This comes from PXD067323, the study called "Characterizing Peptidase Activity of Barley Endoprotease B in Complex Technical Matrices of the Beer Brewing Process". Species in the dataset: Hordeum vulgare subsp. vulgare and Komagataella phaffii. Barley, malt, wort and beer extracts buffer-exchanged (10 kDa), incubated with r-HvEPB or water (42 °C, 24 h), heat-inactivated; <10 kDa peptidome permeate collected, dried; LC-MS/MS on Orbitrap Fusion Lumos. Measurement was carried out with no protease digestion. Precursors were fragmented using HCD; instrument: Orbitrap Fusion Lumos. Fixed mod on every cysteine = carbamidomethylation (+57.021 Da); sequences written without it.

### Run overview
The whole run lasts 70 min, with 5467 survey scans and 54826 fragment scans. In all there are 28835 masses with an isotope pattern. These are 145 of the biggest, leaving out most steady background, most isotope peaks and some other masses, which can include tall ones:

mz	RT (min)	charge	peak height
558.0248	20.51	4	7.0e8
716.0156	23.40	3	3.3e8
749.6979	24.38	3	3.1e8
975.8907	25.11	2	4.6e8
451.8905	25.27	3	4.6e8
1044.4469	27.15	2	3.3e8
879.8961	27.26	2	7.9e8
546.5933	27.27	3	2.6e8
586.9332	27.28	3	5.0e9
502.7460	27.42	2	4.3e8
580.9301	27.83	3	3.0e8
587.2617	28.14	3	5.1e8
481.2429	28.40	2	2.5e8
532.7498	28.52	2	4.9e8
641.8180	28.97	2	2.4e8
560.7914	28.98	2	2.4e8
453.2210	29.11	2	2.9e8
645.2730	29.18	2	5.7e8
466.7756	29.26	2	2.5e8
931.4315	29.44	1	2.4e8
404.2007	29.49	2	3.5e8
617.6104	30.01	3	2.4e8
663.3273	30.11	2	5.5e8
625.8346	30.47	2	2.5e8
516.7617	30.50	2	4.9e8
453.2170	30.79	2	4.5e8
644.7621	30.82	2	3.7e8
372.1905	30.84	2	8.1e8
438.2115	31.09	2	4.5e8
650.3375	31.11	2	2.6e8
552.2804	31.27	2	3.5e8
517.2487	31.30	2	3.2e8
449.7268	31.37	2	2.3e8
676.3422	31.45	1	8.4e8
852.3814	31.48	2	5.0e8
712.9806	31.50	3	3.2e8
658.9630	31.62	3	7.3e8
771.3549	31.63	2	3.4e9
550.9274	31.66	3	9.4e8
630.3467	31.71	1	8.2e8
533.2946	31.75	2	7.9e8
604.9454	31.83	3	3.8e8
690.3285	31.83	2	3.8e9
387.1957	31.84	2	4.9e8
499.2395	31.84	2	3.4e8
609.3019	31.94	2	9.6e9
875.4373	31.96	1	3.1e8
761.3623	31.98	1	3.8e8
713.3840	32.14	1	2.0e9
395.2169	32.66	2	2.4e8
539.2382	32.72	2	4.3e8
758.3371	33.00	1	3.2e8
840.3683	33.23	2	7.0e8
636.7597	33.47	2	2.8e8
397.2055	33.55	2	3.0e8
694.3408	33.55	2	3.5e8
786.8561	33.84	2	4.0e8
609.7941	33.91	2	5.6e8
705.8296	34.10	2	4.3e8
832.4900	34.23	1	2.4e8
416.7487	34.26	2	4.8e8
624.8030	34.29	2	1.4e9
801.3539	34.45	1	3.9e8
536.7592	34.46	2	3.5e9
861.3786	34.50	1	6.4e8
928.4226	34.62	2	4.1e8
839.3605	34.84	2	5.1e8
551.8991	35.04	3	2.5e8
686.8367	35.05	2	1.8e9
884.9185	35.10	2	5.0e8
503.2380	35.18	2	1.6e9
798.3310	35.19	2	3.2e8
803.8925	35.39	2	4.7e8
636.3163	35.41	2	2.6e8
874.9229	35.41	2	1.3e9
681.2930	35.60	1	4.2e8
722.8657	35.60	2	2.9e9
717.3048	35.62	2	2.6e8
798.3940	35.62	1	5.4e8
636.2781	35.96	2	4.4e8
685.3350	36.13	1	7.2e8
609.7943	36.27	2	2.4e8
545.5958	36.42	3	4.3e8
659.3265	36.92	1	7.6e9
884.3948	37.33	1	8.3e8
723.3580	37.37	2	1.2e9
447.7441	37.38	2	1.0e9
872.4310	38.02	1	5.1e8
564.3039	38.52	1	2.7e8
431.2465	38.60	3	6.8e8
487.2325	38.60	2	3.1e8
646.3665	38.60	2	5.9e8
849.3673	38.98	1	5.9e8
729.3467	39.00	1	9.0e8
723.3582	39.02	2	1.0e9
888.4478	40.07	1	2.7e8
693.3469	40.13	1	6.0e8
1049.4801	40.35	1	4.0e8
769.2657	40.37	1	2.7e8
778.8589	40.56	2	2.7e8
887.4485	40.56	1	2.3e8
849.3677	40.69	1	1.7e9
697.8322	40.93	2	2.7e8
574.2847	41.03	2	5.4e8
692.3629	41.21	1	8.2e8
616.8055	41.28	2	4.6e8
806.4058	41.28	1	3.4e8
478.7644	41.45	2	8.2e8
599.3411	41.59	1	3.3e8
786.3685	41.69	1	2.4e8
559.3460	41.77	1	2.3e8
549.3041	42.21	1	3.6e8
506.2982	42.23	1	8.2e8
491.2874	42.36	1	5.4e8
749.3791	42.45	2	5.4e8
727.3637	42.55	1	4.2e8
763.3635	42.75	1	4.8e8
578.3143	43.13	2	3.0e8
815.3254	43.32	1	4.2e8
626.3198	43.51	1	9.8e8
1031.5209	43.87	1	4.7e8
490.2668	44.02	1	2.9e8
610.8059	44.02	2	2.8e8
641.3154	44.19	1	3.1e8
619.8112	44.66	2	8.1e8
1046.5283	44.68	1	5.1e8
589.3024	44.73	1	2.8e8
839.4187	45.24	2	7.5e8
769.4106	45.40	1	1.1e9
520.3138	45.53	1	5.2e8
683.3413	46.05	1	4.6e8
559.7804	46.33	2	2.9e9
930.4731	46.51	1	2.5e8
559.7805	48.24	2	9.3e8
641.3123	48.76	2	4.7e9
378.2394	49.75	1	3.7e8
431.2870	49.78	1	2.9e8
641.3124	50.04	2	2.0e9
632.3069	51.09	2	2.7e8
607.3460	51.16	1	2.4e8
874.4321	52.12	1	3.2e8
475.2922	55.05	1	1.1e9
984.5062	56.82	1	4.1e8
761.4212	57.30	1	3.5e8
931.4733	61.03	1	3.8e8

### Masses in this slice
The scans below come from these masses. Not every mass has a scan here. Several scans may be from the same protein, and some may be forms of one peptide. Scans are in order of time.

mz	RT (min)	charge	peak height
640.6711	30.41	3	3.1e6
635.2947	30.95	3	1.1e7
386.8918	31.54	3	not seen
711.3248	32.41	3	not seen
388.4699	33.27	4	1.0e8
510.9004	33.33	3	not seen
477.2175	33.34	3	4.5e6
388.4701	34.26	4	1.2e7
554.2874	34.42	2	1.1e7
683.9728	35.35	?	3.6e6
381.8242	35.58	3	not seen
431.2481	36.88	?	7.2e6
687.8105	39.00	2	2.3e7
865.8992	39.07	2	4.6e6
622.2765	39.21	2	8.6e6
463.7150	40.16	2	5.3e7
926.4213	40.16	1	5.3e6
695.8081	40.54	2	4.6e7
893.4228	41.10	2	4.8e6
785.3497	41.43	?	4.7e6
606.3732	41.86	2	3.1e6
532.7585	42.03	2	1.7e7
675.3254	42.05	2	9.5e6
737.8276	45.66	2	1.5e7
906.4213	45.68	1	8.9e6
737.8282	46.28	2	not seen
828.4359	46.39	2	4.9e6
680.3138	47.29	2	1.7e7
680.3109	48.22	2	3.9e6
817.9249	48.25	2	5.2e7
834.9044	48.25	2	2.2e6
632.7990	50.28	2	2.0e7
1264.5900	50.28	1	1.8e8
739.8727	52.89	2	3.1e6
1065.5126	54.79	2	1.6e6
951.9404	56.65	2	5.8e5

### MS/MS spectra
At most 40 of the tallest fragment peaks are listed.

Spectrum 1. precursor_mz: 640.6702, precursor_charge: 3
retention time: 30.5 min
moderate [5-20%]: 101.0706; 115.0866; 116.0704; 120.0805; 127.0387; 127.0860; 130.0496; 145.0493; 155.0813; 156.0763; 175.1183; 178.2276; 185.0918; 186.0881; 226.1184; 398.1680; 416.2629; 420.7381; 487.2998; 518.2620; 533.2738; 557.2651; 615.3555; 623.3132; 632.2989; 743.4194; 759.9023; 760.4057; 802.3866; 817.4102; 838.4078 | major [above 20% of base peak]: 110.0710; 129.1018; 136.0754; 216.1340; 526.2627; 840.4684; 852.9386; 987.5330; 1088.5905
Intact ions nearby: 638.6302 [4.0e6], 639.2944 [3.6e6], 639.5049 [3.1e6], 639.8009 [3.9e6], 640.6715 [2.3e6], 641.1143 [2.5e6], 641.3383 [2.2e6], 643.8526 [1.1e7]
Assignments:
175.12  y1+
416.26  y4+
487.30  y5+
615.36  y6+
743.42  y7+
840.47  y8+
420.74  y8++
987.53  y9+
1088.59  y10+
759.90  y15++
817.41  y16++
852.94  y17++
216.13  b2+
101.07  imm(Q)
120.08  imm(F)
760.41  y15++ isotope
Match: SKADSGASKTFPQQAGAIR
ID confidence: near certain, 99%

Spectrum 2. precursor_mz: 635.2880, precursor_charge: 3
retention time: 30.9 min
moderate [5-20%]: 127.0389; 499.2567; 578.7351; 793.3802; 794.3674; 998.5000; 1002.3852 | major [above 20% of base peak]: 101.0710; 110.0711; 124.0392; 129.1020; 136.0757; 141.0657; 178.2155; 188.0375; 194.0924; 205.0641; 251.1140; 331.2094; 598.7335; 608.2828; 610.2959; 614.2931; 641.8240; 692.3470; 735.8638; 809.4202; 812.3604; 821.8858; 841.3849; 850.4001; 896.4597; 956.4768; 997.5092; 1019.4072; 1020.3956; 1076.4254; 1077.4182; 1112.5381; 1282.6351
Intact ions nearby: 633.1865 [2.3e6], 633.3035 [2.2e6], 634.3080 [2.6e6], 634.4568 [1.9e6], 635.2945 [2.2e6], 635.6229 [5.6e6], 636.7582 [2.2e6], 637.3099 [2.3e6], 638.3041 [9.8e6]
Assignments:
610.30  y5+
809.42  y7+
896.46  y8+
997.51  y9+
499.26  y9++
1112.54  y10+
1282.64  y12+
641.82  y12++
692.35  y13++
735.86  y14++
793.38  y15++
821.89  y16++
850.40  y17++
205.06  b2+
841.38  y17-H2O++
141.07  b2-CH4SO+
1077.42  b12-H2O+
Match: GM[Oxidation]GGDSTGLDTSAKRSNFS
ID confidence: near certain, 99%

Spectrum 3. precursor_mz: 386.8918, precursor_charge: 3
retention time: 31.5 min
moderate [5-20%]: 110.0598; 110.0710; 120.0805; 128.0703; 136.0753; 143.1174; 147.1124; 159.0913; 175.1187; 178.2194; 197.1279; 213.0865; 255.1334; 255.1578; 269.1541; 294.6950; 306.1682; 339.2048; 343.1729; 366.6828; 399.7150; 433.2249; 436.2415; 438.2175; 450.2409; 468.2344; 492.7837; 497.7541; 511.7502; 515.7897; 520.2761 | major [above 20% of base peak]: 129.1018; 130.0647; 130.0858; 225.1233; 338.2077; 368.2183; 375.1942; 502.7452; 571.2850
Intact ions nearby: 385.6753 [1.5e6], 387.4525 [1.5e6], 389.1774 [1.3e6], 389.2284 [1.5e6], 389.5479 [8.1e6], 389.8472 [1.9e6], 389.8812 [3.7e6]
Assignments:
147.11  y1+
294.70  y5++
343.17  b3+
571.29  b5+
399.72  b7++
450.24  b8++
129.10  y1-H2O+
130.09  y1-NH3+
Match: [Acetyl]-GSRLDARTLK
ID confidence: very likely, 90%

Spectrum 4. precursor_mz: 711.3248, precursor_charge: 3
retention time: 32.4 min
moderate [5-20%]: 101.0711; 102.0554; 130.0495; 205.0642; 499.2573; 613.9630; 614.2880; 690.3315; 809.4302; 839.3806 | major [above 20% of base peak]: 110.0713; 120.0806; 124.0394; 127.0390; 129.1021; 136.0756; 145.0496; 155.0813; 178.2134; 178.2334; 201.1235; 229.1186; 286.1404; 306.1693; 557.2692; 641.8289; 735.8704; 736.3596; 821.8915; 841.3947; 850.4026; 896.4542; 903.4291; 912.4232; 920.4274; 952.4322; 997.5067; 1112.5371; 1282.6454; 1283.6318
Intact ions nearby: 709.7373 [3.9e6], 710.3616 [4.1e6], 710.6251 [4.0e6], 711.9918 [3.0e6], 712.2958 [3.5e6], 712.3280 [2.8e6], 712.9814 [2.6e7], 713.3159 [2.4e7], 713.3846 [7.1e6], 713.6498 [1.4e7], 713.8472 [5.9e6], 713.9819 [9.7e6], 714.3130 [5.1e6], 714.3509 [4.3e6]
Against scan 2, this peptide measures about 228.11 Da heavier. Recurring here: that scan's y9+, y9++, y10+, y12+, y12++, y14++, y16++ and y17++.
Assignments:
809.43  y7+
896.45  y8+
997.51  y9+
499.26  y9++
1112.54  y10+
1282.65  y12+
641.83  y12++
735.87  y14++
821.89  y16++
850.40  y17++
952.43  y19++
229.12  b2+
286.14  b3+
841.39  y17-H2O++
920.43  y19-CH4SO++
201.12  a2+
205.06  int(GM[Oxidation])
102.06  imm(E)
120.08  imm(F)
Match: VEGM[Oxidation]GGDSTGLDTSAKRSNFS
ID confidence: near certain, 99%

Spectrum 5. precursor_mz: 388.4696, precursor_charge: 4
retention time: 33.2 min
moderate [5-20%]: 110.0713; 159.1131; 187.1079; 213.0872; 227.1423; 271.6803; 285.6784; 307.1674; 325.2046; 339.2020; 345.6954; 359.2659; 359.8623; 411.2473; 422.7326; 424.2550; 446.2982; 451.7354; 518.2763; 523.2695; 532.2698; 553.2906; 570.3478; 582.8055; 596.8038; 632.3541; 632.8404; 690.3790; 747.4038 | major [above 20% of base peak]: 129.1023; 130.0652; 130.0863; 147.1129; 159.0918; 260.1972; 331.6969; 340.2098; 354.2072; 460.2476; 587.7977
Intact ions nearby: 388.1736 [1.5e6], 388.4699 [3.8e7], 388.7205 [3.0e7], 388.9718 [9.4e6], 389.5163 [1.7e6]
Assignments:
147.11  y1+
260.20  y2+
359.27  y3+
446.30  y4+
747.40  y6+
422.73  y7++
570.35  b5+
285.68  b5++
354.21  b6++
460.25  b8++
307.17  b8+++
553.29  b9++
596.80  b10++
129.10  y1-H2O+
130.09  y1-NH3+
690.38  b6-NH3+
345.70  b6-NH3++
451.74  b8-NH3++
587.80  b10-H2O++
159.11  int(SV-CO)
187.11  int(SV)
213.09  int(PD)
110.07  imm(H)
159.09  imm(W)
Match: IGRRSHPDWSVLK
ID confidence: near certain, 99%

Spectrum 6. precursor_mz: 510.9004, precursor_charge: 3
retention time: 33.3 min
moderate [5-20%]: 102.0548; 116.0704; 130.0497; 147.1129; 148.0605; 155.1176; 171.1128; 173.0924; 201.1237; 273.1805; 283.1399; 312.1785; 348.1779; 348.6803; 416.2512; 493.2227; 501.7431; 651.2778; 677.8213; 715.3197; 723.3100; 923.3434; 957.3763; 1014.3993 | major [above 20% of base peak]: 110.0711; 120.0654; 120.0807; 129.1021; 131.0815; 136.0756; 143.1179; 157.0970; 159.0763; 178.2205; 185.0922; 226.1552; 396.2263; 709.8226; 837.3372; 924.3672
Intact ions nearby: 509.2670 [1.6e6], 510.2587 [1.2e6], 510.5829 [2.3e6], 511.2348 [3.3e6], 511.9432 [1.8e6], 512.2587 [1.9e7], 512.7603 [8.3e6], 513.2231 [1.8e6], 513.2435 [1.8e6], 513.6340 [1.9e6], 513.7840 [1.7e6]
Assignments:
120.07  y1+
416.25  y4+
715.32  y13++
159.08  b2+
102.05  y1-H2O+
173.09  y2-H2O+
131.08  a2+
110.07  imm(H)
Match: TGSMM[Oxidation]GPHWNPKAT
ID confidence: toss-up, 50%
Not ruled out: TGSM[Oxidation]MGPHWNPKAT - toss-up, 40%

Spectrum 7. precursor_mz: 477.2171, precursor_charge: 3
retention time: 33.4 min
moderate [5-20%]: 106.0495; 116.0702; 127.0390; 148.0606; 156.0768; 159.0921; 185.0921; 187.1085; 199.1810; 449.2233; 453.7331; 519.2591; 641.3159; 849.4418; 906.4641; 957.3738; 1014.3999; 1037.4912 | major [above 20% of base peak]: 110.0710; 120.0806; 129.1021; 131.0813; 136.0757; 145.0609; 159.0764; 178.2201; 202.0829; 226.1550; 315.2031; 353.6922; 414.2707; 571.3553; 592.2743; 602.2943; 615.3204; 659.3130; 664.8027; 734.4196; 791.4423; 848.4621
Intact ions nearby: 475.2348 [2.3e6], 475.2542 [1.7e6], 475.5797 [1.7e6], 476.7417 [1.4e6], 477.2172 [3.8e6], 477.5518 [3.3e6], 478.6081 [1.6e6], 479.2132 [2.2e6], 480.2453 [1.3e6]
Assignments:
315.20  y3+
615.32  y5+
849.44  y7+
906.46  y8+
453.73  y8++
1037.49  y9+
519.26  y9++
664.80  y12++
159.08  b2+
131.08  a2+
110.07  imm(H)
159.09  imm(W)
Match: TGSM[Oxidation]MGPHWNPKA
ID confidence: very likely, 95%

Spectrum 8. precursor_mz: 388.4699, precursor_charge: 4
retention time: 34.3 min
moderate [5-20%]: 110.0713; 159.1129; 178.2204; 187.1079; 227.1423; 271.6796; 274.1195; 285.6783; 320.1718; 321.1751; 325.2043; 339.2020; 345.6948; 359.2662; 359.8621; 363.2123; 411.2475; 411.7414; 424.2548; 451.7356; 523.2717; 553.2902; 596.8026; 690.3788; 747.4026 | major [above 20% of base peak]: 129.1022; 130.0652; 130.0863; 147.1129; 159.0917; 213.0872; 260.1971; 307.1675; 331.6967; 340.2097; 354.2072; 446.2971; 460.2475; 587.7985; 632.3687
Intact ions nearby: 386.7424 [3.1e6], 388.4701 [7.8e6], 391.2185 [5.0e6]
Same precursor as scan 5. The peaks in common include that scan's b8+++, b9++, b10++, y1+, y2+, y3+, y4+ and y6+.
Assignments:
147.11  y1+
260.20  y2+
359.27  y3+
446.30  y4+
747.40  y6+
285.68  b5++
354.21  b6++
460.25  b8++
307.17  b8+++
553.29  b9++
596.80  b10++
129.10  y1-H2O+
130.09  y1-NH3+
690.38  b6-NH3+
345.69  b6-NH3++
451.74  b8-NH3++
587.80  b10-H2O++
159.11  int(SV-CO)
187.11  int(SV)
213.09  int(PD)
274.12  int(WS)
110.07  imm(H)
159.09  imm(W)
Match: IGRRSHPDWSVLK
ID confidence: near certain, 99%

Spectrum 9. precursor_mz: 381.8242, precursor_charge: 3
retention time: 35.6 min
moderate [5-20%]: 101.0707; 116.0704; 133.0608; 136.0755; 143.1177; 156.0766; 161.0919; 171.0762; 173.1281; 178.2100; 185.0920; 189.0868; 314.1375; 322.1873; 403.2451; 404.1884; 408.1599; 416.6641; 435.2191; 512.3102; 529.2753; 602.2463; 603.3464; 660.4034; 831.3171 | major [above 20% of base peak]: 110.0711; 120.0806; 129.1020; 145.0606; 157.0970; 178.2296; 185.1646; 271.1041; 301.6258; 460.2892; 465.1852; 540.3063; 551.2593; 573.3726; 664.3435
Assignments:
271.10  y2+
408.16  y3+
465.19  y4+
602.25  y5+
301.63  y5++
831.32  y8+
185.09  b2+
157.10  a2+
110.07  imm(H)
Match: PSGAGGDHGHHD
ID confidence: near certain, 99%

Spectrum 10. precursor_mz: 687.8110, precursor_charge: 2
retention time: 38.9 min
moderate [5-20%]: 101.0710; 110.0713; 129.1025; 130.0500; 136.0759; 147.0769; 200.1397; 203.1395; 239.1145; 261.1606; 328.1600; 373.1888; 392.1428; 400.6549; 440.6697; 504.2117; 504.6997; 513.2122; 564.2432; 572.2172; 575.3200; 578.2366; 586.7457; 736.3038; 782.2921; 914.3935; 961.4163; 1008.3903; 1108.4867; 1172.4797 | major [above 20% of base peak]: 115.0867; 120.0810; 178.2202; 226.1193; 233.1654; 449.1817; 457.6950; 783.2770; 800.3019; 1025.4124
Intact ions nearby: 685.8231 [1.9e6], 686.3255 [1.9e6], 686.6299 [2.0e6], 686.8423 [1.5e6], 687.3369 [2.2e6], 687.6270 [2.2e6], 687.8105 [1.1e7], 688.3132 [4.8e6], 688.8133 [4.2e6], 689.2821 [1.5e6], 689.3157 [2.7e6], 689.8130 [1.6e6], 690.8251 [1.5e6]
Assignments:
203.14  y2+
575.32  y5+
239.11  b2+
572.22  b5+
800.30  b7+
400.65  b7++
449.18  b8++
1025.41  b9+
513.21  b9++
1172.48  b10+
586.75  b10++
736.30  b7-CH4SO+
782.29  b7-H2O+
783.28  b7-NH3+
392.14  b7-NH3++
440.67  b8-NH3++
961.42  b9-CH4SO+
1008.39  b9-NH3+
504.70  b9-NH3++
1108.49  b10-CH4SO+
578.24  b10-NH3++
226.12  int(PQ)
233.17  int(FL-CO)
261.16  int(FL)
373.19  int(PQF)
101.07  imm(Q)
110.07  imm(H)
120.08  imm(F)
Match: THM[Oxidation]GENNPQFLA
ID confidence: near certain, 99%

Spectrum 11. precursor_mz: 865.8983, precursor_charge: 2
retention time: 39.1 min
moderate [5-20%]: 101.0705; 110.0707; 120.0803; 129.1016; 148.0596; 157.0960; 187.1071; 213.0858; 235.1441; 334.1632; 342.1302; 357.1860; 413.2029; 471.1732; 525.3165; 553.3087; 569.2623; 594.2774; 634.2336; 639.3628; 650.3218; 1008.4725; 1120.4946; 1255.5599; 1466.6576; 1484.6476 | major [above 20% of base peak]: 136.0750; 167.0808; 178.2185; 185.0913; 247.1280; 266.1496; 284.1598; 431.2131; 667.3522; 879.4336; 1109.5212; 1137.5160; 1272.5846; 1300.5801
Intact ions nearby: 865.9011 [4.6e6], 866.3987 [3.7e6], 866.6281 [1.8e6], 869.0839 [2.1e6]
Assignments:
148.06  y1+
247.13  y2+
334.16  y3+
431.21  y4+
594.28  y5+
357.19  b3+
553.31  b5+
667.35  b6+
879.43  b8+
1008.47  b9+
1137.52  b10+
569.26  b10++
1300.58  b11+
413.20  y4-H2O+
650.32  b6-NH3+
1120.49  b10-NH3+
1466.66  b13-H2O+
525.32  a5+
1109.52  a10+
1272.58  a11+
157.10  int(PS-CO)
167.08  int(PS-H2O)
185.09  int(PS)
187.11  int(SV)
213.09  int(PD)
266.15  int(PSV-H2O)
284.16  int(PSV)
342.13  int(PDE)
471.17  int(PDEE)
634.23  int(PDEEY)
136.08  imm(Y)
Match: REAPVNPDEEYPSVE
ID confidence: near certain, 99%

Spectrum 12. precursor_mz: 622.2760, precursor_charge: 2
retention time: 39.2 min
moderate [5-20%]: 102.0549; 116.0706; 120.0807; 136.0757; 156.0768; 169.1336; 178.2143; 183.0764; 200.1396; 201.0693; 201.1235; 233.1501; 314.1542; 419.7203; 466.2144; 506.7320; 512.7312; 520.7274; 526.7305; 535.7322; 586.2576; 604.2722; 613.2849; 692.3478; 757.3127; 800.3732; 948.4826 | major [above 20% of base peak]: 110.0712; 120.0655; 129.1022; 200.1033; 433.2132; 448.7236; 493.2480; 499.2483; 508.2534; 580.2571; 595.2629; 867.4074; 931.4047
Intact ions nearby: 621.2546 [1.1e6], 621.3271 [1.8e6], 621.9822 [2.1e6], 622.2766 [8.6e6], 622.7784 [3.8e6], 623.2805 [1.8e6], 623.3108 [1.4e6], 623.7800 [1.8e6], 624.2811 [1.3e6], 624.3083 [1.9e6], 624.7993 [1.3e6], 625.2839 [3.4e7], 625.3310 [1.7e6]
Assignments: -
Match: no confident match

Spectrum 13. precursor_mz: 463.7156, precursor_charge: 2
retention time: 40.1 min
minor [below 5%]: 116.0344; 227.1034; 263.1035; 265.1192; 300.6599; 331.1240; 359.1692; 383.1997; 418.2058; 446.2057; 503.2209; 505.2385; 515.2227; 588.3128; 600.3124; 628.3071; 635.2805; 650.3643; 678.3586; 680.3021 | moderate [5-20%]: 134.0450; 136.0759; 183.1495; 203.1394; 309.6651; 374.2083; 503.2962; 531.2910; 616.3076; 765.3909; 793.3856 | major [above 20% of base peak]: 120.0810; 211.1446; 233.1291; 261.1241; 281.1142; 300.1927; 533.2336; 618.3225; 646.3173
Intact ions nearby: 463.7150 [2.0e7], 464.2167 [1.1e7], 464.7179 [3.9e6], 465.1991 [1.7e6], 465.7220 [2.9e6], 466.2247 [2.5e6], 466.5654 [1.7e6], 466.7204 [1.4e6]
Assignments:
134.05  y1+
281.11  y2+
359.17  b3+
446.21  b4+
533.23  b5+
646.32  b6+
793.39  b7+
116.03  y1-H2O+
263.10  y2-H2O+
515.22  b5-H2O+
628.31  b6-H2O+
418.21  a4+
505.24  a5+
618.32  a6+
765.39  a7+
120.08  imm(F)
Match: DSRSSIFD
ID confidence: very likely, 90%

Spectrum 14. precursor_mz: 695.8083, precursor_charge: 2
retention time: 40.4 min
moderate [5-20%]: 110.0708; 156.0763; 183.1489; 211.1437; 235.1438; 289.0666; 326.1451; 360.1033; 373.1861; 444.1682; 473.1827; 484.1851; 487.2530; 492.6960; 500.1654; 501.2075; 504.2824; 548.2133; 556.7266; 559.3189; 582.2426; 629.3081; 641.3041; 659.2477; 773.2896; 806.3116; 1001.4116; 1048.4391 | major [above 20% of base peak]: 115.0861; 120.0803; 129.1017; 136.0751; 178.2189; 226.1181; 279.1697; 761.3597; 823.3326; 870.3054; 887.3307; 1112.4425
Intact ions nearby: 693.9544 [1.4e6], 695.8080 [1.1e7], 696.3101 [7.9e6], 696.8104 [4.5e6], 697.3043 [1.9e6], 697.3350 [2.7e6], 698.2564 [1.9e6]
Assignments:
279.17  y2+
504.28  y4+
326.15  b3+
473.18  b4+
659.25  b6+
773.29  b7+
887.33  b8+
444.17  b8++
492.70  b9++
1112.44  b10+
556.73  b10++
487.25  y4-NH3+
1048.44  y9-NH3+
823.33  b8-CH4SO+
870.31  b8-NH3+
484.19  b9-NH3++
548.21  b10-NH3++
226.12  int(PQ)
373.19  int(PQF)
110.07  imm(H)
120.08  imm(F)
Match: STHM[Oxidation]GENNPQFL
ID confidence: near certain, 99%

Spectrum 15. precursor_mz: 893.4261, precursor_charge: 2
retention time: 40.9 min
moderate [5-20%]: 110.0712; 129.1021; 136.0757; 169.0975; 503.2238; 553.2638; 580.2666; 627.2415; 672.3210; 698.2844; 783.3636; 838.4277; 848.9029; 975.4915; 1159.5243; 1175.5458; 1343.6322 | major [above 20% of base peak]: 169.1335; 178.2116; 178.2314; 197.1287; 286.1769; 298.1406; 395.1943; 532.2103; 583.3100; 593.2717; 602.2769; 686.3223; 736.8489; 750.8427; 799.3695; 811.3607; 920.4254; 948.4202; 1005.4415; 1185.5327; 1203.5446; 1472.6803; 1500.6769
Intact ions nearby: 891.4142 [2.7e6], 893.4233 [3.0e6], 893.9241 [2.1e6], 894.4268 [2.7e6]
Assignments:
286.18  y3+
583.31  y6+
838.43  y9+
975.49  y10+
627.24  b5+
811.36  b7+
948.42  b8+
1005.44  b9+
503.22  b9++
1203.54  b11+
602.28  b11++
686.32  b13++
1500.68  b14+
750.84  b14++
799.37  b15++
848.90  b16++
1185.53  b11-H2O+
593.27  b11-H2O++
783.36  a7+
920.43  a8+
1175.55  a11+
1472.68  a14+
169.10  int(PA)
169.13  int(PV-CO)
197.13  int(PV)
298.14  int(PAE)
395.19  int(PAEP)
110.07  imm(H)
Match: [Gln->pyro-Glu]-QDERDAIHGPTPAEPVA
ID confidence: near certain, 99%

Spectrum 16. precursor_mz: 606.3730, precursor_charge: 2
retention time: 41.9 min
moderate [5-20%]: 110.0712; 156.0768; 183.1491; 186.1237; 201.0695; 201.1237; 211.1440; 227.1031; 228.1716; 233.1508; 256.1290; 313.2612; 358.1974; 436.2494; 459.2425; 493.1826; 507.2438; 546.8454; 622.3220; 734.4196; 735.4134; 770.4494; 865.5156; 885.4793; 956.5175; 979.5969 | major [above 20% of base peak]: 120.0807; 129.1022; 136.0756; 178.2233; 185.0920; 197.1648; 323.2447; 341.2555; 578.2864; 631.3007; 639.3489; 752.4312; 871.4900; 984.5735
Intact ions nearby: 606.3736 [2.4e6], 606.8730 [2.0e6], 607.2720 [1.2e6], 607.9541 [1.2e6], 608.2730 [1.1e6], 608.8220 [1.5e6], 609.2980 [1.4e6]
Assignments:
233.15  y2+
871.49  y8+
436.25  y8++
984.57  y9+
228.17  b2+
341.26  b3+
979.60  b9+
546.85  b10++
211.14  b2-NH3+
323.24  b3-H2O+
313.26  a3+
639.35  int(PELNGK)
Match: KVLPELNGKLT
ID confidence: very likely, 90%

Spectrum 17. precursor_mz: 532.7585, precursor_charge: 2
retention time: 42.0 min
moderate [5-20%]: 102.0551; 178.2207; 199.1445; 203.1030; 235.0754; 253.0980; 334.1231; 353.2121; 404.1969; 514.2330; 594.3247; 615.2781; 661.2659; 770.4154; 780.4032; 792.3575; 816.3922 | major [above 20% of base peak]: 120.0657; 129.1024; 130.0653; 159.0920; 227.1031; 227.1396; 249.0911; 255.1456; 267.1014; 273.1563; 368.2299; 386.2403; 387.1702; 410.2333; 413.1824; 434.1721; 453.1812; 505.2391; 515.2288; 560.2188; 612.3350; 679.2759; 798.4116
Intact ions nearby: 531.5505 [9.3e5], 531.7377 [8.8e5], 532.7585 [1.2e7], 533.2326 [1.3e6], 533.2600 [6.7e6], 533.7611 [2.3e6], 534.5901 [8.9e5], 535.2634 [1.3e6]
Assignments:
120.07  y1+
267.10  y2+
453.18  y3+
679.28  y5+
792.36  y6+
273.16  b3+
386.24  b4+
612.34  b6+
798.41  b7+
102.06  y1-H2O+
203.10  y2-CH4SO+
249.09  y2-H2O+
615.28  y5-CH4SO+
661.27  y5-H2O+
255.15  b3-H2O+
368.23  b4-H2O+
594.32  b6-H2O+
780.40  b7-H2O+
770.42  a7+
227.10  int(PE)
334.12  int(WM[Oxidation])
413.18  int(PEW)
560.22  int(PEWM[Oxidation])
159.09  imm(W)
Match: GSKLPEWM[Oxidation]T
ID confidence: very likely, 95%

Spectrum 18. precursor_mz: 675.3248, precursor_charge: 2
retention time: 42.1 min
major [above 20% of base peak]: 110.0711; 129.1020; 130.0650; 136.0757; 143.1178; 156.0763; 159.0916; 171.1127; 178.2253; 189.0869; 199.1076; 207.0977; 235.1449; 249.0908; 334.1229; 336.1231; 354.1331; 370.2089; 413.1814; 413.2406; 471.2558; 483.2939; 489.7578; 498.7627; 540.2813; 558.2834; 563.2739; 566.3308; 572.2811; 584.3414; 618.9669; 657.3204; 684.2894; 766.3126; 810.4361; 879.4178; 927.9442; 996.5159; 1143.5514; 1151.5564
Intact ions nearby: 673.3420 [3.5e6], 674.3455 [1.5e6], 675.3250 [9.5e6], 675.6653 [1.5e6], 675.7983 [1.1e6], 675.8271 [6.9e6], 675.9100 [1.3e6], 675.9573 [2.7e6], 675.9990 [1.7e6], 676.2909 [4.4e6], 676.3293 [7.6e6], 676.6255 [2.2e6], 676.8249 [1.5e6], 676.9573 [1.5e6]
Assignments:
207.10  y2+
354.13  y3+
766.31  y6+
199.11  b2+
471.26  b5+
584.34  b6+
810.44  b8+
996.52  b9+
498.76  b9++
1143.55  b10+
572.28  b10++
189.09  y2-H2O+
336.12  y3-H2O+
566.33  b6-H2O+
489.76  b9-H2O++
563.27  b10-H2O++
171.11  a2+
249.09  int(M[Oxidation]T)
334.12  int(WM[Oxidation])
370.21  int(PGSK)
413.18  int(PEW)
483.29  int(PGSKL)
159.09  imm(W)
Match: TPGSKLPEWM[Oxidation]TS
ID confidence: near certain, 99%

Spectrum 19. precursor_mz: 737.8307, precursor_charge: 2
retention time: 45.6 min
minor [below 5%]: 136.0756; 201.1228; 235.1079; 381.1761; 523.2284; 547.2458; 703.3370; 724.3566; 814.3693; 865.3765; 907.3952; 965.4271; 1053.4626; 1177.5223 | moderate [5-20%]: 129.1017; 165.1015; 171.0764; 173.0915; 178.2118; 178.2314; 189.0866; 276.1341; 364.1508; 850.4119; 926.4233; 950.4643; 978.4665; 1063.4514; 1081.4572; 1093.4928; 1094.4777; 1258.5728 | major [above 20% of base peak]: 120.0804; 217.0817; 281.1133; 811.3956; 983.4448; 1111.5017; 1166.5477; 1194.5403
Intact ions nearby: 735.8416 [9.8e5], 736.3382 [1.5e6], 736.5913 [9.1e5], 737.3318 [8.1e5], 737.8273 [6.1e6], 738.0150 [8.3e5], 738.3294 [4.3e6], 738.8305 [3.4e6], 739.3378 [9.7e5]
Relative to scan 13, this peptide measures about 548.23 Da heavier. The peaks in common include that scan's y2+. Moved by the same mass: scan 13's b3+ to 907.40 (b8+ here), b5+ to 1081.46 (b10+ here), b6+ to 1194.54 (b11+ here).
Assignments:
281.11  y2+
724.36  y6+
811.40  y7+
926.42  y8+
983.44  y9+
1111.50  y10+
1258.57  y11+
217.08  b2+
364.15  b3+
907.40  b8+
1081.46  b10+
1194.54  b11+
965.43  y9-H2O+
1093.49  y10-H2O+
1094.48  y10-NH3+
547.25  y10-H2O++
1063.45  b10-H2O+
1177.52  b11-NH3+
189.09  a2+
1053.46  a10+
1166.55  a11+
201.12  int(SI)
276.13  int(FQ)
120.08  imm(F)
Match: TDFQGDSRSSIFD
ID confidence: near certain, 99%

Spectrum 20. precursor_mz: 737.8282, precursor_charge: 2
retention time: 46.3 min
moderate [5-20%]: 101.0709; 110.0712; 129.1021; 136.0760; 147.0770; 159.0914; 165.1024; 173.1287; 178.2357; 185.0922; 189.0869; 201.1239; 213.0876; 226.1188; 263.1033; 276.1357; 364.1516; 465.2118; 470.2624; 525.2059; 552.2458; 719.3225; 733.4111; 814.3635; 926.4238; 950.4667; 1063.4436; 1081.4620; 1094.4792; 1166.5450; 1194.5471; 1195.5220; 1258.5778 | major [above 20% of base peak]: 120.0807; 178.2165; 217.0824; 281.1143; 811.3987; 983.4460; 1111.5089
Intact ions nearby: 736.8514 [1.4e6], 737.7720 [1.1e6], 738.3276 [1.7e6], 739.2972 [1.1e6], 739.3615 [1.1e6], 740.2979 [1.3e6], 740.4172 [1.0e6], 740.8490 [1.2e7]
The same precursor as scan 19. Shared peaks include scan 19's b10+, b11+, y2+, y7+, y8+, y9+, y10+ and y11+.
Assignments:
281.11  y2+
811.40  y7+
926.42  y8+
983.45  y9+
1111.51  y10+
1258.58  y11+
217.08  b2+
364.15  b3+
1081.46  b10+
1194.55  b11+
263.10  y2-H2O+
1094.48  y10-NH3+
1063.44  b10-H2O+
189.09  a2+
1166.55  a11+
173.13  int(SI-CO)
201.12  int(SI)
276.14  int(FQ)
101.07  imm(Q)
120.08  imm(F)
Match: TDFQGDSRSSIFD
ID confidence: near certain, 99%

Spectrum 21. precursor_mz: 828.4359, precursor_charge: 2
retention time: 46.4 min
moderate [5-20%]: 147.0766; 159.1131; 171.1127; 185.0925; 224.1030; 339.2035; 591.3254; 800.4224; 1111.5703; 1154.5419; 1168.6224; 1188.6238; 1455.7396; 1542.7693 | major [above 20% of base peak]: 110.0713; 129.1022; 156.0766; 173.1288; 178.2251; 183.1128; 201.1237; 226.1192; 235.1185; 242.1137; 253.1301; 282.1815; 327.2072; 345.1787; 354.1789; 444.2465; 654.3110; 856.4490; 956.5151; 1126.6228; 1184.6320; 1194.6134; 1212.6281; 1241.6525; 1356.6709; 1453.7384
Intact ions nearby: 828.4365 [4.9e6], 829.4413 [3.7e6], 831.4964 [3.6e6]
Assignments:
444.25  y5+
800.42  y9+
956.52  y10+
1126.62  y12+
1241.65  y13+
1356.67  y14+
1455.74  y15+
1542.77  y16+
201.12  b2+
856.45  b8+
1111.57  b11+
1212.63  b12+
1453.74  b15+
183.11  b2-H2O+
282.18  b3-H2O+
1194.61  b12-H2O+
173.13  a2+
1184.63  a12+
171.11  int(GI)
185.09  int(PS)
224.10  int(PSG-H2O)
242.11  int(PSG)
Match: ISVDDGIRPGTTPSGLA
ID confidence: near certain, 99%

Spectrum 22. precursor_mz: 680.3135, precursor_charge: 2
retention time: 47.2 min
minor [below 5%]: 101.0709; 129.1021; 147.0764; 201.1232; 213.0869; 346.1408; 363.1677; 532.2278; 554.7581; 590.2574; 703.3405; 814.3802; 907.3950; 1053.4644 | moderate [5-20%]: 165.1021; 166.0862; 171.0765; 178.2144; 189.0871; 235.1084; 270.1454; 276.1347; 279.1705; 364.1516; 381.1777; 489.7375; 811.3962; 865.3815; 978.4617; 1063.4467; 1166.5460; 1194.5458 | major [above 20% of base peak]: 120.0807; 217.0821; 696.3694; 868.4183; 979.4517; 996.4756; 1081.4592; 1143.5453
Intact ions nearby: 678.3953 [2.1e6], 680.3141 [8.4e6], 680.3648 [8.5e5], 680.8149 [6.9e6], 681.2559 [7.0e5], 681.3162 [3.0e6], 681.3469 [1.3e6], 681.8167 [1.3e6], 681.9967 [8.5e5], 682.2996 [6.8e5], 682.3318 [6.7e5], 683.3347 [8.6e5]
Compared with scan 20, this peptide measures about 115.03 Da lighter. Shared peaks include scan 20's b2+, b3+, b10+ and b11+. Shifted by that mass: that scan's y2+ to 166.09 (y1+ here), y7+ to 696.37 (y6+ here), y8+ to 811.40 (y7+ here), y9+ to 868.42 (y8+ here), y10+ to 996.48 (y9+ here).
Assignments:
166.09  y1+
279.17  y2+
696.37  y6+
811.40  y7+
868.42  y8+
996.48  y9+
1143.55  y10+
217.08  b2+
364.15  b3+
907.40  b8+
1081.46  b10+
1194.55  b11+
978.46  y9-H2O+
979.45  y9-NH3+
489.74  y9-H2O++
346.14  b3-H2O+
1063.45  b10-H2O+
532.23  b10-H2O++
189.09  a2+
1053.46  a10+
1166.55  a11+
201.12  int(SI)
276.13  int(FQ)
101.07  imm(Q)
120.08  imm(F)
Match: TDFQGDSRSSIF
ID confidence: near certain, 99%

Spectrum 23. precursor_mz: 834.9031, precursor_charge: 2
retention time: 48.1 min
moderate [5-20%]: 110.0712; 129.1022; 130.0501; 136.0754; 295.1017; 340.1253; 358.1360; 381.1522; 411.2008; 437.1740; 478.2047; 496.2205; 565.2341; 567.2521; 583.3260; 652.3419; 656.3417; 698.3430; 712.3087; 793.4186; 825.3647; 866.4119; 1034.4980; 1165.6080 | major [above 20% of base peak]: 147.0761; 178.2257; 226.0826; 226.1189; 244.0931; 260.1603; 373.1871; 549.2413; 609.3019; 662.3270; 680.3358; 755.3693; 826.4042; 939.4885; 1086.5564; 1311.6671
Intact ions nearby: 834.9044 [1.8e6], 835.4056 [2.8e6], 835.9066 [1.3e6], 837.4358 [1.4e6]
Assignments:
147.08  y1+
260.16  y2+
698.34  y6+
755.37  y7+
826.40  y8+
939.49  y9+
1086.56  y10+
1311.67  y12+
656.34  y12++
244.09  b2+
358.14  b3+
130.05  y1-NH3+
680.34  y6-H2O+
226.08  b2-H2O+
340.13  b3-H2O+
437.17  b4-H2O+
565.23  b5-H2O+
712.31  b6-H2O+
226.12  int(PQ)
373.19  int(PQF)
381.15  int(AGDH)
110.07  imm(H)
Match: ENNPQFLAGDHSVLQ
ID confidence: near certain, 99%

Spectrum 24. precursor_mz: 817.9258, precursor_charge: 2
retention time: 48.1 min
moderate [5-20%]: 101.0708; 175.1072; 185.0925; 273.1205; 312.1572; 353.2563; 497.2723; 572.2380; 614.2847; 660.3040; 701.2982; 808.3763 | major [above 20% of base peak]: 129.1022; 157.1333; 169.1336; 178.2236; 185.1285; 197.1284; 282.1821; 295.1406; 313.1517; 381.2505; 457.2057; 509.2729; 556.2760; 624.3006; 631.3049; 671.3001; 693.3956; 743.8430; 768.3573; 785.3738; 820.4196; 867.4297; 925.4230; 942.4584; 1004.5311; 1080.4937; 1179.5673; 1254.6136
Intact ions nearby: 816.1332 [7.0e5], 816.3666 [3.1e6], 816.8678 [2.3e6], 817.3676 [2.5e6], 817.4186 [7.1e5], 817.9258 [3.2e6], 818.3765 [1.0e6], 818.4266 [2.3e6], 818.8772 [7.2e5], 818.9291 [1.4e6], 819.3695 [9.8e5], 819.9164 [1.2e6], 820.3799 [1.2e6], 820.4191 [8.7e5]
Assignments:
175.11  y2+
631.30  y7+
942.46  y10+
1254.61  y13+
185.13  b2+
282.18  b3+
381.25  b4+
693.40  b7+
1004.53  b10+
614.28  y7-NH3+
925.42  y10-NH3+
157.13  a2+
353.26  a4+
273.12  int(TGN)
295.14  int(PSQ-H2O)
312.16  int(PVD)
313.15  int(PSQ)
457.21  int(PSTGN)
509.27  int(PVPSQ)
556.28  int(PSTGNV)
624.30  int(PSQPVD)
101.07  imm(Q)
Match: ALPVPSQPVDPSTGNVG
ID confidence: very likely, 90%

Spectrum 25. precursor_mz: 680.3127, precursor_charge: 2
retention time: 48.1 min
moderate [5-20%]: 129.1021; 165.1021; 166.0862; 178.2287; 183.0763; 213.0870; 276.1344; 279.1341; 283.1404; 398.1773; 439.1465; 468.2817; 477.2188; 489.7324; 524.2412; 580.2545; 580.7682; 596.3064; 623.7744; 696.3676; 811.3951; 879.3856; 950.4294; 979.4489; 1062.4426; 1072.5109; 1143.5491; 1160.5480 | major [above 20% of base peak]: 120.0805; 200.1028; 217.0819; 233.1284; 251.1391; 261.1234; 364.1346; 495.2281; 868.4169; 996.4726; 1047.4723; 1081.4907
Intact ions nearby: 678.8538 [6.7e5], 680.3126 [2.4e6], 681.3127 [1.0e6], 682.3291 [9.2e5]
Same precursor as scan 22. Recurring here: that scan's b2+, y1+, y6+, y7+, y8+, y9+ and y10+.
Assignments:
166.09  y1+
696.37  y6+
811.40  y7+
868.42  y8+
996.47  y9+
1143.55  y10+
217.08  b2+
979.45  y9-NH3+
489.73  y9-H2O++
120.08  imm(F)
Match: TDFQGDSRSSIF
ID confidence: near certain, 99%

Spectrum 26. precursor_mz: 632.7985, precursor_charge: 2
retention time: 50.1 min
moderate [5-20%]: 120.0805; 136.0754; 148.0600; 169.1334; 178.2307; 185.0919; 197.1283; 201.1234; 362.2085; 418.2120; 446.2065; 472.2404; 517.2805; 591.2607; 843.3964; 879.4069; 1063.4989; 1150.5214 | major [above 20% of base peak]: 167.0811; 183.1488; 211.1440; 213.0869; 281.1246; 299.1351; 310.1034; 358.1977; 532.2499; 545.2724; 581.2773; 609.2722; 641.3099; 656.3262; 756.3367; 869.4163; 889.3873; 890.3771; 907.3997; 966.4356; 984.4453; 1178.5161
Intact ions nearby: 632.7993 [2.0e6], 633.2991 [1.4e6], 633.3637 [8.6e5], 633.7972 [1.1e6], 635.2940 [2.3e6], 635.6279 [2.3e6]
Assignments:
148.06  y1+
358.20  y3+
472.24  y4+
656.33  y6+
609.27  b6+
907.40  b9+
545.27  b6-CH4SO+
591.26  b6-H2O+
843.40  b9-CH4SO+
889.39  b9-H2O+
890.38  b9-NH3+
581.28  a6+
879.41  a9+
281.12  int(PSN-H2O)
299.14  int(PSN)
136.08  imm(Y)
Match: YAGM[Oxidation]GLPSNPLE
ID confidence: very likely, 90%

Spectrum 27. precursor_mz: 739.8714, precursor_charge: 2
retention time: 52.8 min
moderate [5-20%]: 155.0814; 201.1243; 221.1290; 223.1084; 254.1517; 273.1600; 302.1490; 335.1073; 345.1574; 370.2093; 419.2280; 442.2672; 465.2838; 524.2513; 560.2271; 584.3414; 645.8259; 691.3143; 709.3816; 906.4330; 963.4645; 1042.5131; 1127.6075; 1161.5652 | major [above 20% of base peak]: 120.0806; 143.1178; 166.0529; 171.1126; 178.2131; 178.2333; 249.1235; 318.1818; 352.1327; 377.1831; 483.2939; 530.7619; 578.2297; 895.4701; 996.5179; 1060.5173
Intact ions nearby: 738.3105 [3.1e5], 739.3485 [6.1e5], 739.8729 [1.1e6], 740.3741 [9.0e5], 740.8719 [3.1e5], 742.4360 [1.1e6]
Assignments:
166.05  y1+
352.13  y2+
578.23  y4+
691.31  y5+
906.43  y7+
963.46  y8+
1060.52  y9+
530.76  y9++
1161.57  y10+
171.11  b2+
318.18  b3+
419.23  b4+
1127.61  b11+
996.52  y9-CH4SO+
1042.51  y9-H2O+
143.12  a2+
155.08  int(PG)
221.13  int(FT-CO)
249.12  int(FT)
370.21  int(PGSK)
483.29  int(PGSKL)
120.08  imm(F)
Match: AVFTPGSKLPEWM[Oxidation]
ID confidence: near certain, 99%

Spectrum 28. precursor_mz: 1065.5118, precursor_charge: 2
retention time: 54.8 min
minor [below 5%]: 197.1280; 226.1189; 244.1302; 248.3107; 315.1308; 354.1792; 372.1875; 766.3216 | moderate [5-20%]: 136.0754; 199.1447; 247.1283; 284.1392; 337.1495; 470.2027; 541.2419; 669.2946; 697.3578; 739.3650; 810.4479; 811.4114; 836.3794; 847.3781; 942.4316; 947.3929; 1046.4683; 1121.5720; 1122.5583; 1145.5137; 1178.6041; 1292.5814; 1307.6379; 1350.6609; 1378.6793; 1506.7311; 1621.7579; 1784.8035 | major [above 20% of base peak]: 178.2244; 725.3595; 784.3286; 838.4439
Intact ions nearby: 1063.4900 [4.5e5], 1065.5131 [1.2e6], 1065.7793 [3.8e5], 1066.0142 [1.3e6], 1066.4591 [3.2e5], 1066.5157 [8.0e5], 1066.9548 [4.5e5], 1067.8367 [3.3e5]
Assignments:
247.13  y2+
1292.58  y12+
725.36  b6+
838.44  b7+
1121.57  b9+
1178.60  b10+
1307.64  b11+
1378.68  b12+
1506.73  b14+
1621.76  b15+
1784.80  b16+
697.36  a6+
810.45  a7+
199.14  int(VV)
284.14  int(PW)
315.13  int(GEAG)
470.20  int(PWGE)
541.24  int(PWGEA)
136.08  imm(Y)
Match: VRNPEEIPWGEAGADYVVE
ID confidence: near certain, 99%

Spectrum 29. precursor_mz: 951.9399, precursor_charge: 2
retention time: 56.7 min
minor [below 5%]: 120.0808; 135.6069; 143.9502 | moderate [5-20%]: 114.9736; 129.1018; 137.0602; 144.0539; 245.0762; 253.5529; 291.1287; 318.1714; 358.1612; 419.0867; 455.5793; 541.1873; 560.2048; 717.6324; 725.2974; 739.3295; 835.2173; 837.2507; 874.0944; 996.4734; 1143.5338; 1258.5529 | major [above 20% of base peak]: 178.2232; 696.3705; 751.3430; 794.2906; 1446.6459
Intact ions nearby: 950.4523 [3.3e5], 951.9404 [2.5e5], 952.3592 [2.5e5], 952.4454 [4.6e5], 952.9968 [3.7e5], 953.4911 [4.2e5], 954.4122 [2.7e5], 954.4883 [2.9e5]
Compared with scan 22, the neutral mass is about 543.25 Da heavier. The peaks in common include that scan's y6+, y9+ and y10+.
Assignments:
696.37  y6+
996.47  y9+
1143.53  y10+
1258.55  y11+
1446.65  y13+
245.08  b2+
358.16  b3+
120.08  imm(F)
Match: EDLVSTDFQGDSRSSIF
ID confidence: very likely, 90%

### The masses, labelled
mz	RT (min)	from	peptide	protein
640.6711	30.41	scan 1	SKADSGASKTFPQQAGAIR	Eukaryotic translation initiation factor 5A (M0UL57)
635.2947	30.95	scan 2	GM[Oxidation]GGDSTGLDTSAKRSNFS	Outer envelope pore protein 16-2, chloroplastic (A0A8I6XHT9)
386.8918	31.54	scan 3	[Acetyl]-GSRLDARTLK	Outer envelope pore protein 16-2, chloroplastic (A0A8I6XHT9)
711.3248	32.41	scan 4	VEGM[Oxidation]GGDSTGLDTSAKRSNFS	Outer envelope pore protein 16-2, chloroplastic (A0A8I6XHT9)
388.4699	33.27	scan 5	IGRRSHPDWSVLK	Bifunctional inhibitor/plant lipid transfer protein/seed storage helical domain-containing protein (A0A8I6YCK0)
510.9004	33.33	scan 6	TGSMM[Oxidation]GPHWNPKAT (site uncertain)	Cupin type-1 domain-containing protein (A0A8I6Y3C5)
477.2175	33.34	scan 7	TGSM[Oxidation]MGPHWNPKA	Cupin type-1 domain-containing protein (A0A8I6Y3C5)
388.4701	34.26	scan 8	IGRRSHPDWSVLK	Bifunctional inhibitor/plant lipid transfer protein/seed storage helical domain-containing protein (A0A8I6YCK0)
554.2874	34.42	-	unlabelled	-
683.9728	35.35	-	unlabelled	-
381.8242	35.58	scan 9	PSGAGGDHGHHD	Cupin type-1 domain-containing protein (A0A8I6Y3C5)
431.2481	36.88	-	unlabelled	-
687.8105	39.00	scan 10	THM[Oxidation]GENNPQFLA	Cupin type-1 domain-containing protein (A0A8I6Y3C5)
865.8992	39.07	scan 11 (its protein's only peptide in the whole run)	REAPVNPDEEYPSVE	Glycine-rich protein (A0A8I6WY36) (rests on one peptide)
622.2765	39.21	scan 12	unlabelled	-
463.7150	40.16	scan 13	DSRSSIFD	Glyceraldehyde-3-phosphate dehydrogenase (F2CUE9)
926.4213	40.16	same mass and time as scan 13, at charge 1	DSRSSIFD	Glyceraldehyde-3-phosphate dehydrogenase (F2CUE9)
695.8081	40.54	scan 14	STHM[Oxidation]GENNPQFL	Cupin type-1 domain-containing protein (A0A8I6Y3C5)
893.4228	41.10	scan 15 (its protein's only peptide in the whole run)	[Gln->pyro-Glu]-QDERDAIHGPTPAEPVA	Uncharacterized protein (A0A8I7B647) (rests on one peptide)
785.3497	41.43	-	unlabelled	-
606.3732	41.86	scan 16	KVLPELNGKLT	Glyceraldehyde-3-phosphate dehydrogenase (F2CUE9)
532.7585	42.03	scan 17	GSKLPEWM[Oxidation]T	Bifunctional inhibitor/plant lipid transfer protein/seed storage helical domain-containing protein (A0A8I6YKH0)
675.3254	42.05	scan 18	TPGSKLPEWM[Oxidation]TS	Bifunctional inhibitor/plant lipid transfer protein/seed storage helical domain-containing protein (A0A8I6YKH0)
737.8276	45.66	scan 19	TDFQGDSRSSIFD	a variant or close relative of Glyceraldehyde-3-phosphate dehydrogenase (F2CUE9)
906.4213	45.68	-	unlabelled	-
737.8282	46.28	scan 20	TDFQGDSRSSIFD	a variant or close relative of Glyceraldehyde-3-phosphate dehydrogenase (F2CUE9)
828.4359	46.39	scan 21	ISVDDGIRPGTTPSGLA	acetyl-CoA C-acyltransferase (F2CXK6)
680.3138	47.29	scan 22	TDFQGDSRSSIF	a variant or close relative of Glyceraldehyde-3-phosphate dehydrogenase (F2CUE9)
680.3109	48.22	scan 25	TDFQGDSRSSIF	a variant or close relative of Glyceraldehyde-3-phosphate dehydrogenase (F2CUE9)
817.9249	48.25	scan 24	ALPVPSQPVDPSTGNVG	Bifunctional inhibitor/plant lipid transfer protein/seed storage helical domain-containing protein (A0A8I6YKH0)
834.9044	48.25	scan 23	ENNPQFLAGDHSVLQ	Cupin type-1 domain-containing protein (A0A8I6Y3C5)
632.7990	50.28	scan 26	YAGM[Oxidation]GLPSNPLE	Bifunctional inhibitor/plant lipid transfer protein/seed storage helical domain-containing protein (A0A8I6YCK0)
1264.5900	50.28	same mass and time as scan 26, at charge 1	YAGM[Oxidation]GLPSNPLE	Bifunctional inhibitor/plant lipid transfer protein/seed storage helical domain-containing protein (A0A8I6YCK0)
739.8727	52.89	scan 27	AVFTPGSKLPEWM[Oxidation]	Bifunctional inhibitor/plant lipid transfer protein/seed storage helical domain-containing protein (A0A8I6YKH0)
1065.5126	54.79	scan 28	VRNPEEIPWGEAGADYVVE	Glyceraldehyde-3-phosphate dehydrogenase (F2CUE9)
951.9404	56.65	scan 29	EDLVSTDFQGDSRSSIF	a variant or close relative of Glyceraldehyde-3-phosphate dehydrogenase (F2CUE9)

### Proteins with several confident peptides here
- Scans 2, 3 and 4: 3 peptides of Outer envelope pore protein 16-2, chloroplastic (LOC123395995, A0A8I6XHT9, Hordeum vulgare). These scans cover residues 2-11 and 58-78 of its 173 residues.
- Scans 5, 8 and 26: 2 peptides of Bifunctional inhibitor/plant lipid transfer protein/seed storage helical domain-containing protein (A0A8I6YCK0, Hordeum vulgare). These scans cover residues 31-42 and 94-106 of its 145 residues.
- Scans 6, 7, 9, 10, 14 and 23: 6 peptides of Cupin type-1 domain-containing protein (LOC123446918, A0A8I6Y3C5, Hordeum vulgare). These scans cover residues 358-371, 391-402 and 490-509 of its 754 residues.
- Scans 13, 16, 19, 20, 22, 25, 28 and 29: 6 peptides of Glyceraldehyde-3-phosphate dehydrogenase (LOC123413551, F2CUE9, Hordeum vulgare) or of its close relatives.
- Scans 17, 18, 24 and 27: 4 peptides of Bifunctional inhibitor/plant lipid transfer protein/seed storage helical domain-containing protein (LOC123449766, A0A8I6YKH0, Hordeum vulgare). These scans cover residues 56-70 and 107-123 of its 171 residues.